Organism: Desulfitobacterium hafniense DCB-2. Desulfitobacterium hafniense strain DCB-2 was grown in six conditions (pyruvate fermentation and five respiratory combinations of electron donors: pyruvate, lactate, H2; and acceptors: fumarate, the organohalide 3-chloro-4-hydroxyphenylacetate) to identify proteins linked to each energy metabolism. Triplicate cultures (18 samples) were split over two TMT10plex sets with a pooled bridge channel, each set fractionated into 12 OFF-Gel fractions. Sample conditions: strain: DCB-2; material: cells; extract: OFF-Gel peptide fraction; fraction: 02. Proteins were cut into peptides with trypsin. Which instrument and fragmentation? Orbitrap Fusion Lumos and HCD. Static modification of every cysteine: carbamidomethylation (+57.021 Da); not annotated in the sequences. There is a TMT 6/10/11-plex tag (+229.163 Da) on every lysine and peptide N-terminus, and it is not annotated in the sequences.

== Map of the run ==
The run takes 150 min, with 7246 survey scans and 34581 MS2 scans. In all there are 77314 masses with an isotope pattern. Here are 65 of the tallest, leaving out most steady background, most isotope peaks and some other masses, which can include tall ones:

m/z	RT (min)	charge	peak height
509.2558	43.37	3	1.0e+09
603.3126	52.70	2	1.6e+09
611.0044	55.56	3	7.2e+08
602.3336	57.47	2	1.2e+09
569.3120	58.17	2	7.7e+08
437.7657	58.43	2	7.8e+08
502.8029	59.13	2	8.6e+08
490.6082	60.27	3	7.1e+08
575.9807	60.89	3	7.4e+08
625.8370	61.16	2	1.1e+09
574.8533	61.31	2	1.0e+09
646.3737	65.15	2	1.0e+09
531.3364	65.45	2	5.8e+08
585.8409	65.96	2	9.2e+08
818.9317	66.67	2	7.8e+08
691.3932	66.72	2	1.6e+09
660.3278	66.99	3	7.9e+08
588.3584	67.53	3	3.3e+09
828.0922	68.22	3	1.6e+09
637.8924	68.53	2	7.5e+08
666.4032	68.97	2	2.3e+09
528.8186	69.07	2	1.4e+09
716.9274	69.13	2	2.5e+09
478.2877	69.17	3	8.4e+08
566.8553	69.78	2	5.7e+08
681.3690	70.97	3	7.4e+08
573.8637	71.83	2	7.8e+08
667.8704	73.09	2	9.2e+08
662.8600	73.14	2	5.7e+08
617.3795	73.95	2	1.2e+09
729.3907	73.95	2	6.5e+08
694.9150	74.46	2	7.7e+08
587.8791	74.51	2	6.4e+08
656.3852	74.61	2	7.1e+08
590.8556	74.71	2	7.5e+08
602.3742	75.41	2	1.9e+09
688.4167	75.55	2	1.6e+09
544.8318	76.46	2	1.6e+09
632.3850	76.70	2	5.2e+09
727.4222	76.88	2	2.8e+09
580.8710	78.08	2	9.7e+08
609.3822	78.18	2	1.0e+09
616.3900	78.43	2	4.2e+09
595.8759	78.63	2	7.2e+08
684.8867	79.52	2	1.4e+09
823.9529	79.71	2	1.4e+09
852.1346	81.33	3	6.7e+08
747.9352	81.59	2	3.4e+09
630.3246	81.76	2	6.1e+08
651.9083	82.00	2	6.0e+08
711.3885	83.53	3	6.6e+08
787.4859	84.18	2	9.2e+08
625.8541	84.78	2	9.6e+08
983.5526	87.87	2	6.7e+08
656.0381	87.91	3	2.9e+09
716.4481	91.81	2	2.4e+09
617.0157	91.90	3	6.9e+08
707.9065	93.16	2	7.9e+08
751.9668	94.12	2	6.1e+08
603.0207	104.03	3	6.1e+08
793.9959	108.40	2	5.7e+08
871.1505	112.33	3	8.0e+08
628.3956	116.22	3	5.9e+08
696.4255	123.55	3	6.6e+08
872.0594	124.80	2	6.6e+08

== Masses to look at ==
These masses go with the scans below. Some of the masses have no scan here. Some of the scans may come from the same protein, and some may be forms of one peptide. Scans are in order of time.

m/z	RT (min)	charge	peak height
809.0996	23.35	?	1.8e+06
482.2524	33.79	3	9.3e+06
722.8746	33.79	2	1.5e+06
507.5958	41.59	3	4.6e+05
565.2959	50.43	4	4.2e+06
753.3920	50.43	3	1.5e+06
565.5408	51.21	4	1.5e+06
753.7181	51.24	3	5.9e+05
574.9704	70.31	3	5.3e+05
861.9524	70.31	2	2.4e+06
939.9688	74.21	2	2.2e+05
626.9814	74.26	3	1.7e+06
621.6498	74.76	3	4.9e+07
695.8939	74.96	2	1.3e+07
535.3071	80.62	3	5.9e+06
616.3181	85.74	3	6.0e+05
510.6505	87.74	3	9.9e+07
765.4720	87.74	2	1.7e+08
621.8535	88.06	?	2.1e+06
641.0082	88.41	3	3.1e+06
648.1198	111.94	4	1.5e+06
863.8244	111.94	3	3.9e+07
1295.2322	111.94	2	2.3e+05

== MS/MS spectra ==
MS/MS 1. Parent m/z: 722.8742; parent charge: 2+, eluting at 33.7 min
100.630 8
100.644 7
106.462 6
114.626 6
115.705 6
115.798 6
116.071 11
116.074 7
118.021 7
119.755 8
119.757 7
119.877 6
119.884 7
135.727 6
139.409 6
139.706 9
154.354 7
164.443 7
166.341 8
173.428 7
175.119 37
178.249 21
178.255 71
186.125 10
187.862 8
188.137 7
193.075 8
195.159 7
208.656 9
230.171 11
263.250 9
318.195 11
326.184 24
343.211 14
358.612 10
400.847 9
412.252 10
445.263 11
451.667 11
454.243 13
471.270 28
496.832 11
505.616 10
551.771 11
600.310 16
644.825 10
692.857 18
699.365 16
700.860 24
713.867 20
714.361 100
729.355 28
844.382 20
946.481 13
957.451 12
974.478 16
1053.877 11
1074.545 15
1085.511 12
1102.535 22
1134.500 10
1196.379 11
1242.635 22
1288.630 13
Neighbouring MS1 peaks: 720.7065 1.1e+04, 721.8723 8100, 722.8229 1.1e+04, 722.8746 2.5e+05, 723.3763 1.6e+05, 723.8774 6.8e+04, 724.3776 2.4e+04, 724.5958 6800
Suggested sequence: TNRDEEQPAR (very high)
Peak annotations: y1 at 175.119; y3 at 343.211; y4 at 471.270; y5 at 600.310; y6 at 729.355; y7 at 844.382; b2 at 445.263; b6 at 974.478; b7 at 1102.535; b7(2+) at 551.771; y3-NH3 at 326.184; y4-NH3 at 454.243; b4-NH3 at 699.365; b6-NH3 at 957.451; b7-NH3 at 1085.511; a6 at 946.481; a7 at 1074.545; precursor-H2O(2+) at 713.867; precursor-NH3(2+) at 714.361; whole tag at 230.171

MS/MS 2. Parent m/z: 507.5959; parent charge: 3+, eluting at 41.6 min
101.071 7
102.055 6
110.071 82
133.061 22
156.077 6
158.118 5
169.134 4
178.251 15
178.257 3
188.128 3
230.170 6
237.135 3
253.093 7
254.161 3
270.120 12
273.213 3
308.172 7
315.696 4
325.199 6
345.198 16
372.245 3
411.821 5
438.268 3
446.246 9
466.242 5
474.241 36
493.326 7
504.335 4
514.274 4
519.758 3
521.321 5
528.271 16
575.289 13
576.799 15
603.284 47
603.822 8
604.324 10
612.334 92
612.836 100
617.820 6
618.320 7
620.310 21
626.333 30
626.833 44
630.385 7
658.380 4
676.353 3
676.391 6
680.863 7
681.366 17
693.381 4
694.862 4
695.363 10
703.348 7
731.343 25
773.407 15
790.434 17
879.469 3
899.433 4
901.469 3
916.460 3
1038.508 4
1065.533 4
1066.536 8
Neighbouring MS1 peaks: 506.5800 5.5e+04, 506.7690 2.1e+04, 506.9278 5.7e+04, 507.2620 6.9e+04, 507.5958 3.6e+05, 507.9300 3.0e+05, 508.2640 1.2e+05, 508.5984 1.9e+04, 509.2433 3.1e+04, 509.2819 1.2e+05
Suggested sequence: DEEQPARPVHN (very high)
Peak annotations: y1 at 133.061; y2 at 270.120; y4 at 466.242; y6 at 693.381; y7 at 790.434; b1 at 345.198; b2 at 474.241; b3 at 603.284; b4 at 731.343; b6 at 899.433; b7(2+) at 528.271; b8(2+) at 576.799; b9(2+) at 626.333; b10(2+) at 694.862; y2-NH3 at 253.093; y6-NH3 at 676.353; y7-NH3 at 773.407; y8-NH3 at 901.469; b7-NH3 at 1038.508; b7-NH3(2+) at 519.758; b9-NH3(2+) at 617.820; a2 at 446.246; a3 at 575.289; a4 at 703.348; internal VH at 237.135; internal RP at 254.161; internal PAR at 325.199; internal PARPV at 521.321; internal PARPVH at 658.380; imm(Q) at 101.071; imm(E) at 102.055; imm(H) at 110.071; whole tag at 230.170; b9-NH3(2+) 13C at 618.320; b9(2+) 13C at 626.833

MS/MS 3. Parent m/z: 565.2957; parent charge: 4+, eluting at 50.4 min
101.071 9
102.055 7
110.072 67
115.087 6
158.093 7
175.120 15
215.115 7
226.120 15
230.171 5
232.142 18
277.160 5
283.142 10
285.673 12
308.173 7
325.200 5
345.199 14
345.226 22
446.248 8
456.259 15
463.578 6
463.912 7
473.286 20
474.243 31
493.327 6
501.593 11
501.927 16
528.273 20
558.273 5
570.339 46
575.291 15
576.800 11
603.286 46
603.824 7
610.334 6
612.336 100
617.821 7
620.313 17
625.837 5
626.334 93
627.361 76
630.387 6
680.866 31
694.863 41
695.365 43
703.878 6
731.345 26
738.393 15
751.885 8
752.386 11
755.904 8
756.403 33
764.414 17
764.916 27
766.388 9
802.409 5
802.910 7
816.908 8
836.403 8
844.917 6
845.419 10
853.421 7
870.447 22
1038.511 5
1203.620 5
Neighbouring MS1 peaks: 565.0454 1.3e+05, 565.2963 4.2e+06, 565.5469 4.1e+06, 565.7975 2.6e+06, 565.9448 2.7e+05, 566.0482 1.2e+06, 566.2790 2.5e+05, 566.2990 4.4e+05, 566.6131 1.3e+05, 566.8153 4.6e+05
Compared with scan 2, the neutral mass is about 737.39 Da heavier. The peaks in common include scan 2's b1, b2, b3, b4, b7(2+), b8(2+), b9(2+) and b10(2+). Moved by the same mass: that scan's y1 to 870.447 (y8 here), y4 to 1203.620 (y11 here).
Suggested sequence: DEEQPARPVHNEGPQIGR (very high)
Peak annotations: y1 at 175.120; y2 at 232.142; y3 at 345.226; y4 at 473.286; y5 at 570.339; y5(2+) at 285.673; y6 at 627.361; y7 at 756.403; y8 at 870.447; y11 at 1203.620; y14(2+) at 764.414; b1 at 345.199; b2 at 474.243; b3 at 603.286; b4 at 731.345; b7(2+) at 528.273; b8(2+) at 576.800; b9(2+) at 626.334; b10(2+) at 694.863; b10(3+) at 463.578; b11(2+) at 751.885; b11(3+) at 501.593; b13(2+) at 844.917; y1-NH3 at 158.093; y2-NH3 at 215.115; y4-NH3 at 456.259; y5-NH3(2+) at 277.160; y6-NH3 at 610.334; y7-H2O at 738.393; y8-NH3 at 853.421; y14-NH3(2+) at 755.904; b7-NH3 at 1038.511; b9-NH3(2+) at 617.821; b13-NH3(2+) at 836.403; a2 at 446.248; a3 at 575.291; internal QP at 226.120; internal GPQ at 283.142; internal PAR at 325.200; imm(Q) at 101.071; imm(E) at 102.055; imm(H) at 110.072; whole tag at 230.171; b10(3+) 13C at 463.912; b11(3+) 13C at 501.927; b10(2+) 13C at 695.365; b11(2+) 13C at 752.386; y14(2+) 13C at 764.916; b13(2+) 13C at 845.419

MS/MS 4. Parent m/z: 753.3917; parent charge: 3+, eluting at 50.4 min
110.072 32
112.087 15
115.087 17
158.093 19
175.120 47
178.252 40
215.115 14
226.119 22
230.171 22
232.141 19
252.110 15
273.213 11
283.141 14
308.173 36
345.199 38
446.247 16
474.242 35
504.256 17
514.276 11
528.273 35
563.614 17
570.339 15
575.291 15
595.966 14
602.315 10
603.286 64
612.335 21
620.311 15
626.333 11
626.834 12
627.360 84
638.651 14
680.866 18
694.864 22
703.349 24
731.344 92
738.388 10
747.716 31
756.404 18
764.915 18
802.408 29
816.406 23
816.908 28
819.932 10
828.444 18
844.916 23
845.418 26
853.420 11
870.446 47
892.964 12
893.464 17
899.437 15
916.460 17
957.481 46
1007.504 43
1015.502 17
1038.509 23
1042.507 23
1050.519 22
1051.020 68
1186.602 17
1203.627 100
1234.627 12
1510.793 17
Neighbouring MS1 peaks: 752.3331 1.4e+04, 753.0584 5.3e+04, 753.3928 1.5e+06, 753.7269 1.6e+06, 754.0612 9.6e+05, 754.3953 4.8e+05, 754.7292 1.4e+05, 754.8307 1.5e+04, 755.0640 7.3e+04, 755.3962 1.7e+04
Same neutral mass as scan 3, at another charge and at about the same time. Recurring here: scan 3's b13(2+), y1, y2, y5, y6, y7, y8 and y11.
Suggested sequence: DEEQPARPVHNEGPQIGR (very high)
Peak annotations: y1 at 175.120; y2 at 232.141; y5 at 570.339; y6 at 627.360; y7 at 756.404; y8 at 870.446; y9 at 1007.504; y9(2+) at 504.256; y11 at 1203.627; y11(2+) at 602.315; y15(2+) at 828.444; y16(2+) at 892.964; b1 at 345.199; b2 at 474.242; b3 at 603.286; b4 at 731.344; b6 at 899.437; b7(2+) at 528.273; b9(2+) at 626.333; b10(2+) at 694.864; b12(2+) at 816.406; b13(2+) at 844.916; b15(2+) at 957.481; y1-NH3 at 158.093; y2-NH3 at 215.115; y7-H2O at 738.388; y8-NH3 at 853.420; y11-NH3 at 1186.602; y14-NH3 at 1510.793; y15-NH3(2+) at 819.932; b7-NH3 at 1038.509; b9-NH3 at 1234.627; a2 at 446.247; a3 at 575.291; a4 at 703.349; precursor-NH3(3+) at 747.716; internal QP at 226.119; internal HN at 252.110; internal GPQ at 283.141; imm(H) at 110.072; imm(R-NH3) at 112.087; whole tag at 230.171; b9(2+) 13C at 626.834; b12(2+) 13C at 816.908; b13(2+) 13C at 845.418; y16(2+) 13C at 893.464

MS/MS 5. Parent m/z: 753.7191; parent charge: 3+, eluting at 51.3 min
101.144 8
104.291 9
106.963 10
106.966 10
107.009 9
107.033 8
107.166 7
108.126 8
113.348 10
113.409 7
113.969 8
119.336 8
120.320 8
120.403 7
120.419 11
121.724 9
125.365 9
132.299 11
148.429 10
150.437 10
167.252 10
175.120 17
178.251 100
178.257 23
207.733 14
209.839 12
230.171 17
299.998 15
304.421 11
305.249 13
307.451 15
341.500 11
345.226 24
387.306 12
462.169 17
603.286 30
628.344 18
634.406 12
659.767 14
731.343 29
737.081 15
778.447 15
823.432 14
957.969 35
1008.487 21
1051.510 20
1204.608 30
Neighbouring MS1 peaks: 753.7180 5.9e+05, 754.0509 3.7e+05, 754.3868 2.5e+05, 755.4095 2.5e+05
Compared with scan 3, the neutral mass is about 0.98 Da heavier. Recurring here: that scan's b3, b4, y1 and y3. Shifted by that mass: scan 3's y6 to 628.344, y11 to 1204.608.
Suggested sequence: DEEQPARPVHNEGPQ(deam)IGR (high)
Peak annotations: y1 at 175.120; y3 at 345.226; y6 at 628.344; y9 at 1008.487; y11 at 1204.608; b3 at 603.286; b4 at 731.343; b15(2+) at 957.969; whole tag at 230.171

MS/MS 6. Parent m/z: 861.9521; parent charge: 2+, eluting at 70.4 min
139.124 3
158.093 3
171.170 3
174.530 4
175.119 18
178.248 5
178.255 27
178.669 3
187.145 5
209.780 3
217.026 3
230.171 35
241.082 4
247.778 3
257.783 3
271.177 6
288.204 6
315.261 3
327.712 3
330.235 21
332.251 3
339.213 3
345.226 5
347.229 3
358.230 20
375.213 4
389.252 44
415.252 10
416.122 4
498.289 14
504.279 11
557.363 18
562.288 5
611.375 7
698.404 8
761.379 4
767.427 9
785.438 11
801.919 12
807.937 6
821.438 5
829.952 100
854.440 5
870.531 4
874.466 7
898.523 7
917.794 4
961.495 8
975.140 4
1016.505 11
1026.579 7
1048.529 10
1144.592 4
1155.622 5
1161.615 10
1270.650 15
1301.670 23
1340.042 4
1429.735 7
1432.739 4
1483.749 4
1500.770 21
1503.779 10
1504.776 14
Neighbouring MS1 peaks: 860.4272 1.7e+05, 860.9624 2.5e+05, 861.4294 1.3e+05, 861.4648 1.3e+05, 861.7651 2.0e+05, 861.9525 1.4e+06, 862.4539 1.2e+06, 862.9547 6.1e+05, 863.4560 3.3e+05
Suggested sequence: QGM(ox)ISSIQEDTIR (very high)
Peak annotations: y1 at 175.119; y2 at 288.204; y3 at 389.252; y4 at 504.279; y6 at 761.379; y7 at 874.466; y8 at 961.495; y9 at 1048.529; y10 at 1161.615; b1 at 358.230; b2 at 415.252; b3 at 562.288; y1-NH3 at 158.093; y2-NH3 at 271.177; y10-NH3 at 1144.592; y12-CH4SO at 1301.670; b3-CH4SO at 498.289; b4-CH4SO at 611.375; b5-CH4SO at 698.404; b6-CH4SO at 785.438; b7-CH4SO at 898.523; b8-CH4SO at 1026.579; b9-CH4SO at 1155.622; b10-CH4SO at 1270.650; a1 at 330.235; precursor-CH4SO(2+) at 829.952; whole tag at 230.171

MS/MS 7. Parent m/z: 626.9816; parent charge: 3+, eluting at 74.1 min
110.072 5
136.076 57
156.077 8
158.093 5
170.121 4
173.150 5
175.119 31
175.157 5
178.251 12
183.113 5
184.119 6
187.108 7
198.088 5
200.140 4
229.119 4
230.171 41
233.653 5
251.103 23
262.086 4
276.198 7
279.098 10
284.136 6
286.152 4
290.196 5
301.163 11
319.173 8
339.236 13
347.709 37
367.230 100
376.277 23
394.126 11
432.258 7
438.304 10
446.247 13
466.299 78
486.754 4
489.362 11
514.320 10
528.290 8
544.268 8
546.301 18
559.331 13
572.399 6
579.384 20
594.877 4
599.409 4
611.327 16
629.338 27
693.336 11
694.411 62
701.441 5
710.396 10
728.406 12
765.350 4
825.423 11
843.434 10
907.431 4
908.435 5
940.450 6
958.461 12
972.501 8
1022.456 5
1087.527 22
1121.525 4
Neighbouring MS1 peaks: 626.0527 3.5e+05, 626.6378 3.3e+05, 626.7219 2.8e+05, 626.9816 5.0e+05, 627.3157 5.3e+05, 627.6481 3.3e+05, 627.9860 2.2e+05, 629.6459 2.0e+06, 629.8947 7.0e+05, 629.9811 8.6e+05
Suggested sequence: HVLDYDDVM(diox)NLQR (high)
Peak annotations: y1 at 175.119; y5 at 693.336; y7 at 907.431; y8 at 1022.456; b1 at 367.230; b1(2+) at 184.119; b2 at 466.299; b2(2+) at 233.653; b3 at 579.384; b3(2+) at 290.196; b4 at 694.411; b4(2+) at 347.709; b6 at 972.501; b6(2+) at 486.754; b7 at 1087.527; b7(2+) at 544.268; y1-NH3 at 158.093; y2-NH3 at 286.152; a1 at 339.236; a2 at 438.304; internal LD at 229.119; internal DY-CO at 251.103; internal DY at 279.098; internal DYD at 394.126; imm(H) at 110.072; imm(Y) at 136.076; whole tag at 230.171

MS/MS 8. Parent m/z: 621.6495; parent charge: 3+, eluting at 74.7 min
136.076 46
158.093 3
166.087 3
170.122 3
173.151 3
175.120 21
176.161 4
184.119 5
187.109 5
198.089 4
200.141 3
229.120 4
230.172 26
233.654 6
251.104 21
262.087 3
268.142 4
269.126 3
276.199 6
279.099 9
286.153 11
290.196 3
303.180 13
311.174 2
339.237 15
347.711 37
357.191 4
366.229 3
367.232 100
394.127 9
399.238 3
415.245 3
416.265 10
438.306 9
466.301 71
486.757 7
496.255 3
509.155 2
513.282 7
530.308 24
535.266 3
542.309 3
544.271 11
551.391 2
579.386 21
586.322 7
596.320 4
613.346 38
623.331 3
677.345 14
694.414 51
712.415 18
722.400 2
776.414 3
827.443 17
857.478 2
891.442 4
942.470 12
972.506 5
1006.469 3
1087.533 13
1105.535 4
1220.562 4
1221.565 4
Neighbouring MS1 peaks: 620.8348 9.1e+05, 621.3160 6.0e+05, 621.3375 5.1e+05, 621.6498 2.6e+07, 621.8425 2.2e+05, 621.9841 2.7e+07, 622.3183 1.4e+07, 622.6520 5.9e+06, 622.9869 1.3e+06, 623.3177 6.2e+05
Compared with scan 7, this peptide measures about 16.00 Da lighter. Shared peaks include scan 7's b3(2+), b4, b4(2+), b6, b6(2+), b7, b7(2+) and y1. Shifted by that mass: that scan's y5 to 677.345, y7 to 891.442, y8 to 1006.469.
Suggested sequence: HVLDYDDVM(ox)NLQR (very high)
Peak annotations: y1 at 175.120; y2 at 303.180; y3 at 416.265; y4 at 530.308; y5 at 677.345; y6 at 776.414; y7 at 891.442; y8 at 1006.469; b1 at 367.232; b1(2+) at 184.119; b2 at 466.301; b2(2+) at 233.654; b3 at 579.386; b3(2+) at 290.196; b4 at 694.414; b4(2+) at 347.711; b5 at 857.478; b6 at 972.506; b6(2+) at 486.757; b7 at 1087.533; b7(2+) at 544.271; y1-NH3 at 158.093; y2-NH3 at 286.153; y3-NH3 at 399.238; y4-NH3 at 513.282; y5-CH4SO at 613.346; y6-CH4SO at 712.415; y7-CH4SO at 827.443; y8-CH4SO at 942.470; y9-CH4SO at 1105.535; y10-CH4SO at 1220.562; b7-H2O(2+) at 535.266; a1 at 339.237; a2 at 438.306; a3 at 551.391; internal LD at 229.120; internal DY-CO at 251.104; internal M(ox)N at 262.087; internal DY at 279.099; internal DYD at 394.127; internal DYDD at 509.155; imm(Y) at 136.076; whole tag at 230.172; y10-CH4SO 13C at 1221.565

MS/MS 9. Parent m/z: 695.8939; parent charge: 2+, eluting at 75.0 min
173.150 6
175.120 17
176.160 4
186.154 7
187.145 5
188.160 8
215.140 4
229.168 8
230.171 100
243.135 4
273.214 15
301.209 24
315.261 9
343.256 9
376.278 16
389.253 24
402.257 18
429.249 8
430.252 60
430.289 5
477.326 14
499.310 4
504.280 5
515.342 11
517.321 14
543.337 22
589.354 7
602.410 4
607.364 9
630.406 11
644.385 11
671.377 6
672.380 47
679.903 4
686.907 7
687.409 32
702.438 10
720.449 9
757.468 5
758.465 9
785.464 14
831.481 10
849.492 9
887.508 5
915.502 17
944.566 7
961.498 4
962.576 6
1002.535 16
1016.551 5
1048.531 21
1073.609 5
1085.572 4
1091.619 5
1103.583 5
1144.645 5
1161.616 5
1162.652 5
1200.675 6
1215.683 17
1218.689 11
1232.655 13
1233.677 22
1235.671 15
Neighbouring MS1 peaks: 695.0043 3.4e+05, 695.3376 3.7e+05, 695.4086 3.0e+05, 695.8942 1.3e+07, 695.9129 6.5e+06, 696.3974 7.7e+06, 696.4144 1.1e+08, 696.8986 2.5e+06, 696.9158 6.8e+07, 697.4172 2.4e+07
Relative to scan 6, the neutral mass is about 332.12 Da lighter. Shared peaks include scan 6's y1, y3, y4, y8 and y9.
Suggested sequence: ISSIQEDTIR (very high)
Peak annotations: y1 at 175.120; y3 at 389.253; y4 at 504.280; y8 at 961.498; y9 at 1048.531; b1 at 343.256; b2 at 430.289; b3 at 517.321; b4 at 630.406; b5 at 758.465; b6 at 887.508; b7 at 1002.535; b8 at 1103.583; b3-H2O at 499.310; b8-H2O at 1085.572; a1 at 315.261; a4 at 602.410; whole tag at 230.171

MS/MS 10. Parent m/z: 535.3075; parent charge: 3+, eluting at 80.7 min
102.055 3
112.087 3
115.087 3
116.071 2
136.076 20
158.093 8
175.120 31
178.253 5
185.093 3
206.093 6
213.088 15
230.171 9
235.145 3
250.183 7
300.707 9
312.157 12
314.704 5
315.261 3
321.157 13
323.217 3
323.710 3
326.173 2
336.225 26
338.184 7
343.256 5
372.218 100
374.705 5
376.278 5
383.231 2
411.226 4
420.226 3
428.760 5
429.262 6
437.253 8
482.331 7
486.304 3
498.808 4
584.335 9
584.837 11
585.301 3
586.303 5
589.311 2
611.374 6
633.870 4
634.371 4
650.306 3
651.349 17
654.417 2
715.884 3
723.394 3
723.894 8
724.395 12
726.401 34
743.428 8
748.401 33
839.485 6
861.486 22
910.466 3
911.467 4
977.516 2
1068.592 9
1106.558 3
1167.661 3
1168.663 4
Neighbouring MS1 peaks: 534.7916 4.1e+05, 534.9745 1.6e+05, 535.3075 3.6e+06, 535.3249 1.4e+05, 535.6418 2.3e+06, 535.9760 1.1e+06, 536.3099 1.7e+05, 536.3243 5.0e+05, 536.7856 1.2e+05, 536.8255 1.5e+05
Suggested sequence: IREDLPDVVYR (very high)
Peak annotations: y1 at 175.120; y2 at 338.184; y3 at 437.253; y5 at 651.349; y6 at 748.401; y6(2+) at 374.705; y7 at 861.486; b1 at 343.256; b2(2+) at 250.183; b3(2+) at 314.704; b4 at 743.428; b4(2+) at 372.218; b5(2+) at 428.760; b7 at 1068.592; b8 at 1167.661; b8(2+) at 584.335; b9(2+) at 633.870; y1-NH3 at 158.093; y2-NH3 at 321.157; y3-NH3 at 420.226; b2-NH3 at 482.331; b3-NH3 at 611.374; b4-NH3 at 726.401; b5-NH3 at 839.485; a1 at 315.261; internal PD-CO at 185.093; internal PD at 213.088; internal PDV at 312.157; internal DLP at 326.173; internal PDVV at 411.226; imm(E) at 102.055; imm(R-NH3) at 112.087; imm(Y) at 136.076; whole tag at 230.171; b5(2+) 13C at 429.262; b8(2+) 13C at 584.837; b9(2+) 13C at 634.371; b8 13C at 1168.663

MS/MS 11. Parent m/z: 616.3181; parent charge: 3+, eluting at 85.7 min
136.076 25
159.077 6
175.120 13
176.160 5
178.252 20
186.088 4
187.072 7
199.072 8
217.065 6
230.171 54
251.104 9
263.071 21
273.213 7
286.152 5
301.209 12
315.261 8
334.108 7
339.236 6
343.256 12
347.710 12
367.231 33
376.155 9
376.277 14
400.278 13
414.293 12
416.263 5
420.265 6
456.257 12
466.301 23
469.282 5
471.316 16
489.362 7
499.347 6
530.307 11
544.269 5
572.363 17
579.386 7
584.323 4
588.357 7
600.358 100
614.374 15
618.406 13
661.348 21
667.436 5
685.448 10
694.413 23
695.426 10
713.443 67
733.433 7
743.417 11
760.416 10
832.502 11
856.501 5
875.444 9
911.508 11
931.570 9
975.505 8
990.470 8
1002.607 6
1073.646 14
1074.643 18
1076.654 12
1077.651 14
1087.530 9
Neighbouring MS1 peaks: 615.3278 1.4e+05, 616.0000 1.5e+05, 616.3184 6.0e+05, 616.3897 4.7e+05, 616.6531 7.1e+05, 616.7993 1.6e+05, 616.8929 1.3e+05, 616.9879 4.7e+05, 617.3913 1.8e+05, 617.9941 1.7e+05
Relative to scan 8, the neutral mass is about 15.99 Da lighter. Shared peaks include that scan's b3, b4, b4(2+), b7, b7(2+), y1, y3 and y4. Shifted by that mass: scan 8's y5 to 661.348, y6 to 760.416, y7 to 875.444, y8 to 990.470.
Suggested sequence: HVLDYDDVMNLQR (very high)
Peak annotations: y1 at 175.120; y3 at 416.263; y4 at 530.307; y5 at 661.348; y6 at 760.416; y7 at 875.444; y8 at 990.470; b1 at 367.231; b2 at 466.301; b3 at 579.386; b4 at 694.413; b4(2+) at 347.710; b7 at 1087.530; b7(2+) at 544.269; y2-NH3 at 286.152; a1 at 339.236; imm(Y) at 136.076; whole tag at 230.171

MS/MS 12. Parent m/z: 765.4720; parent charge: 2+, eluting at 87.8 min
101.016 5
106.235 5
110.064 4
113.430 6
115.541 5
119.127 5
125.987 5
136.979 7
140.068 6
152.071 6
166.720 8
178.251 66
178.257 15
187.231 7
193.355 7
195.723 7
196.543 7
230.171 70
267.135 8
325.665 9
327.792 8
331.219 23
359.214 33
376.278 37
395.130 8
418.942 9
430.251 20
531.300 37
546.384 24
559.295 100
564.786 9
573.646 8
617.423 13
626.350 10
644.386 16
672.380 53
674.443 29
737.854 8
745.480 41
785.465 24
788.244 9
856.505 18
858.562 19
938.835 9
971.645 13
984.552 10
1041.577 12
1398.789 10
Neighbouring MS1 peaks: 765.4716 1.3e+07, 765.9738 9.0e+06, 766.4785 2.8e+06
Suggested sequence: EAEIIAGAGLK (very high)
Peak annotations: y1 at 376.278; y3 at 546.384; y4 at 617.423; y5 at 674.443; y6 at 745.480; y7 at 858.562; y8 at 971.645; b1 at 359.214; b2 at 430.251; b3 at 559.295; b4 at 672.380; b5 at 785.465; b6 at 856.505; b8 at 984.552; b9 at 1041.577; a1 at 331.219; a3 at 531.300; a4 at 644.386; whole tag at 230.171

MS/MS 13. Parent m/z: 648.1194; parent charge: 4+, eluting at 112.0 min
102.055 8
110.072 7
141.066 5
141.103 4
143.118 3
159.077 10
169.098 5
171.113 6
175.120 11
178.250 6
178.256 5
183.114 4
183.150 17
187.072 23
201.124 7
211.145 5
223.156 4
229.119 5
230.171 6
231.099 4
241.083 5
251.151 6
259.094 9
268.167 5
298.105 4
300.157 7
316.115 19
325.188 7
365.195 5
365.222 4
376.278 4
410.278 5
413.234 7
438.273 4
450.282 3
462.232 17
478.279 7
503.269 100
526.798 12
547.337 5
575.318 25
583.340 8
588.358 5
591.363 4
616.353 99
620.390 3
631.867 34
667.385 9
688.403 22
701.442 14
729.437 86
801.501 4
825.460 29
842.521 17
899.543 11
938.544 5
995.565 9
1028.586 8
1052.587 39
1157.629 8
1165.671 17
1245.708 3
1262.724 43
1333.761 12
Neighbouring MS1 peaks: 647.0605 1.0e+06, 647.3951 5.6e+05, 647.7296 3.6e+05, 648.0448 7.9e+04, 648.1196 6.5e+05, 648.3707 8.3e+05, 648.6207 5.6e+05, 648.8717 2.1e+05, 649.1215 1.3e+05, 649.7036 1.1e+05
Suggested sequence: GTDIILGEEVAPLGGLHIIGTER (very high)
Peak annotations: y1 at 175.120; y4 at 462.232; y5 at 575.318; y6 at 688.403; y7 at 825.460; y7(2+) at 413.234; y8 at 938.544; y9 at 995.565; y10 at 1052.587; y10(2+) at 526.798; y11 at 1165.671; y11(2+) at 583.340; y12 at 1262.724; y12(2+) at 631.867; y13 at 1333.761; y13(2+) at 667.385; y14(3+) at 478.279; b3 at 503.269; b4 at 616.353; b5 at 729.437; b6 at 842.521; b7 at 899.543; b8 at 1028.586; b9 at 1157.629; y12-NH3 at 1245.708; a4 at 588.358; a5 at 701.442; internal GT-H2O at 141.066; internal AP-CO at 141.103; internal LG-CO at 143.118; internal GT at 159.077; internal AP at 169.098; internal LG at 171.113; internal PL-CO at 183.150; internal GE at 187.072; internal DI-CO at 201.124; internal PL at 211.145; internal LH-CO at 223.156; internal DI at 229.119; internal TE at 231.099; internal EE-H2O at 241.083; internal LH at 251.151; internal EE at 259.094; internal VAP at 268.167; internal GEE-H2O at 298.105; internal LGE at 300.157; internal GEE at 316.115; internal PLGG at 325.188; internal GGLH at 365.195; internal PLGGL at 438.273; imm(E) at 102.055; imm(H) at 110.072; whole tag at 230.171

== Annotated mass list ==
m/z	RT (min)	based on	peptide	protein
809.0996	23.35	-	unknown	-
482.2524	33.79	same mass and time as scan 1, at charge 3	TNRDEEQPAR	secA
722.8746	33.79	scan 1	TNRDEEQPAR	secA
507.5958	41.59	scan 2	DEEQPARPVHN	secA
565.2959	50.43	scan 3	DEEQPARPVHNEGPQIGR	secA
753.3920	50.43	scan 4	DEEQPARPVHNEGPQIGR	secA
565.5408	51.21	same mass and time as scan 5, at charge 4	DEEQPARPVHNEGPQ(deam)IGR	secA
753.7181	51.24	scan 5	DEEQPARPVHNEGPQ(deam)IGR	secA
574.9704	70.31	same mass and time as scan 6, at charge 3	QGM(ox)ISSIQEDTIR	secA
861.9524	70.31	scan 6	QGM(ox)ISSIQEDTIR	secA
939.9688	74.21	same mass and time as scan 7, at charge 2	HVLDYDDVM(diox)NLQR	secA
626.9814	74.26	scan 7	HVLDYDDVM(diox)NLQR	secA
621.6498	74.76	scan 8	HVLDYDDVM(ox)NLQR	secA
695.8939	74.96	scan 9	ISSIQEDTIR	secA
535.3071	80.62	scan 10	IREDLPDVVYR	secA
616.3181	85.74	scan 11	HVLDYDDVMNLQR	secA
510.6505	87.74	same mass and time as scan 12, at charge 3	EAEIIAGAGLK	secA
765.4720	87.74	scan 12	EAEIIAGAGLK	secA
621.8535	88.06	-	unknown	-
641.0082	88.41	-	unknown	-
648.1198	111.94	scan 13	GTDIILGEEVAPLGGLHIIGTER	secA
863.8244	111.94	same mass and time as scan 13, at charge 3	GTDIILGEEVAPLGGLHIIGTER	secA
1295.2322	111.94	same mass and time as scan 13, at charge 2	GTDIILGEEVAPLGGLHIIGTER	secA

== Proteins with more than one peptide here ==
- Scans 1, 2, 3, 4, 5, 6, 7, 8, 9, 10, 11, 12 and 13: 9 peptides of Protein translocase subunit SecA (secA, Q24MT3). These scans cover residues 398-408, 466-476, 489-511, 594-606, 760-772 and 794-814 of its 834 residues.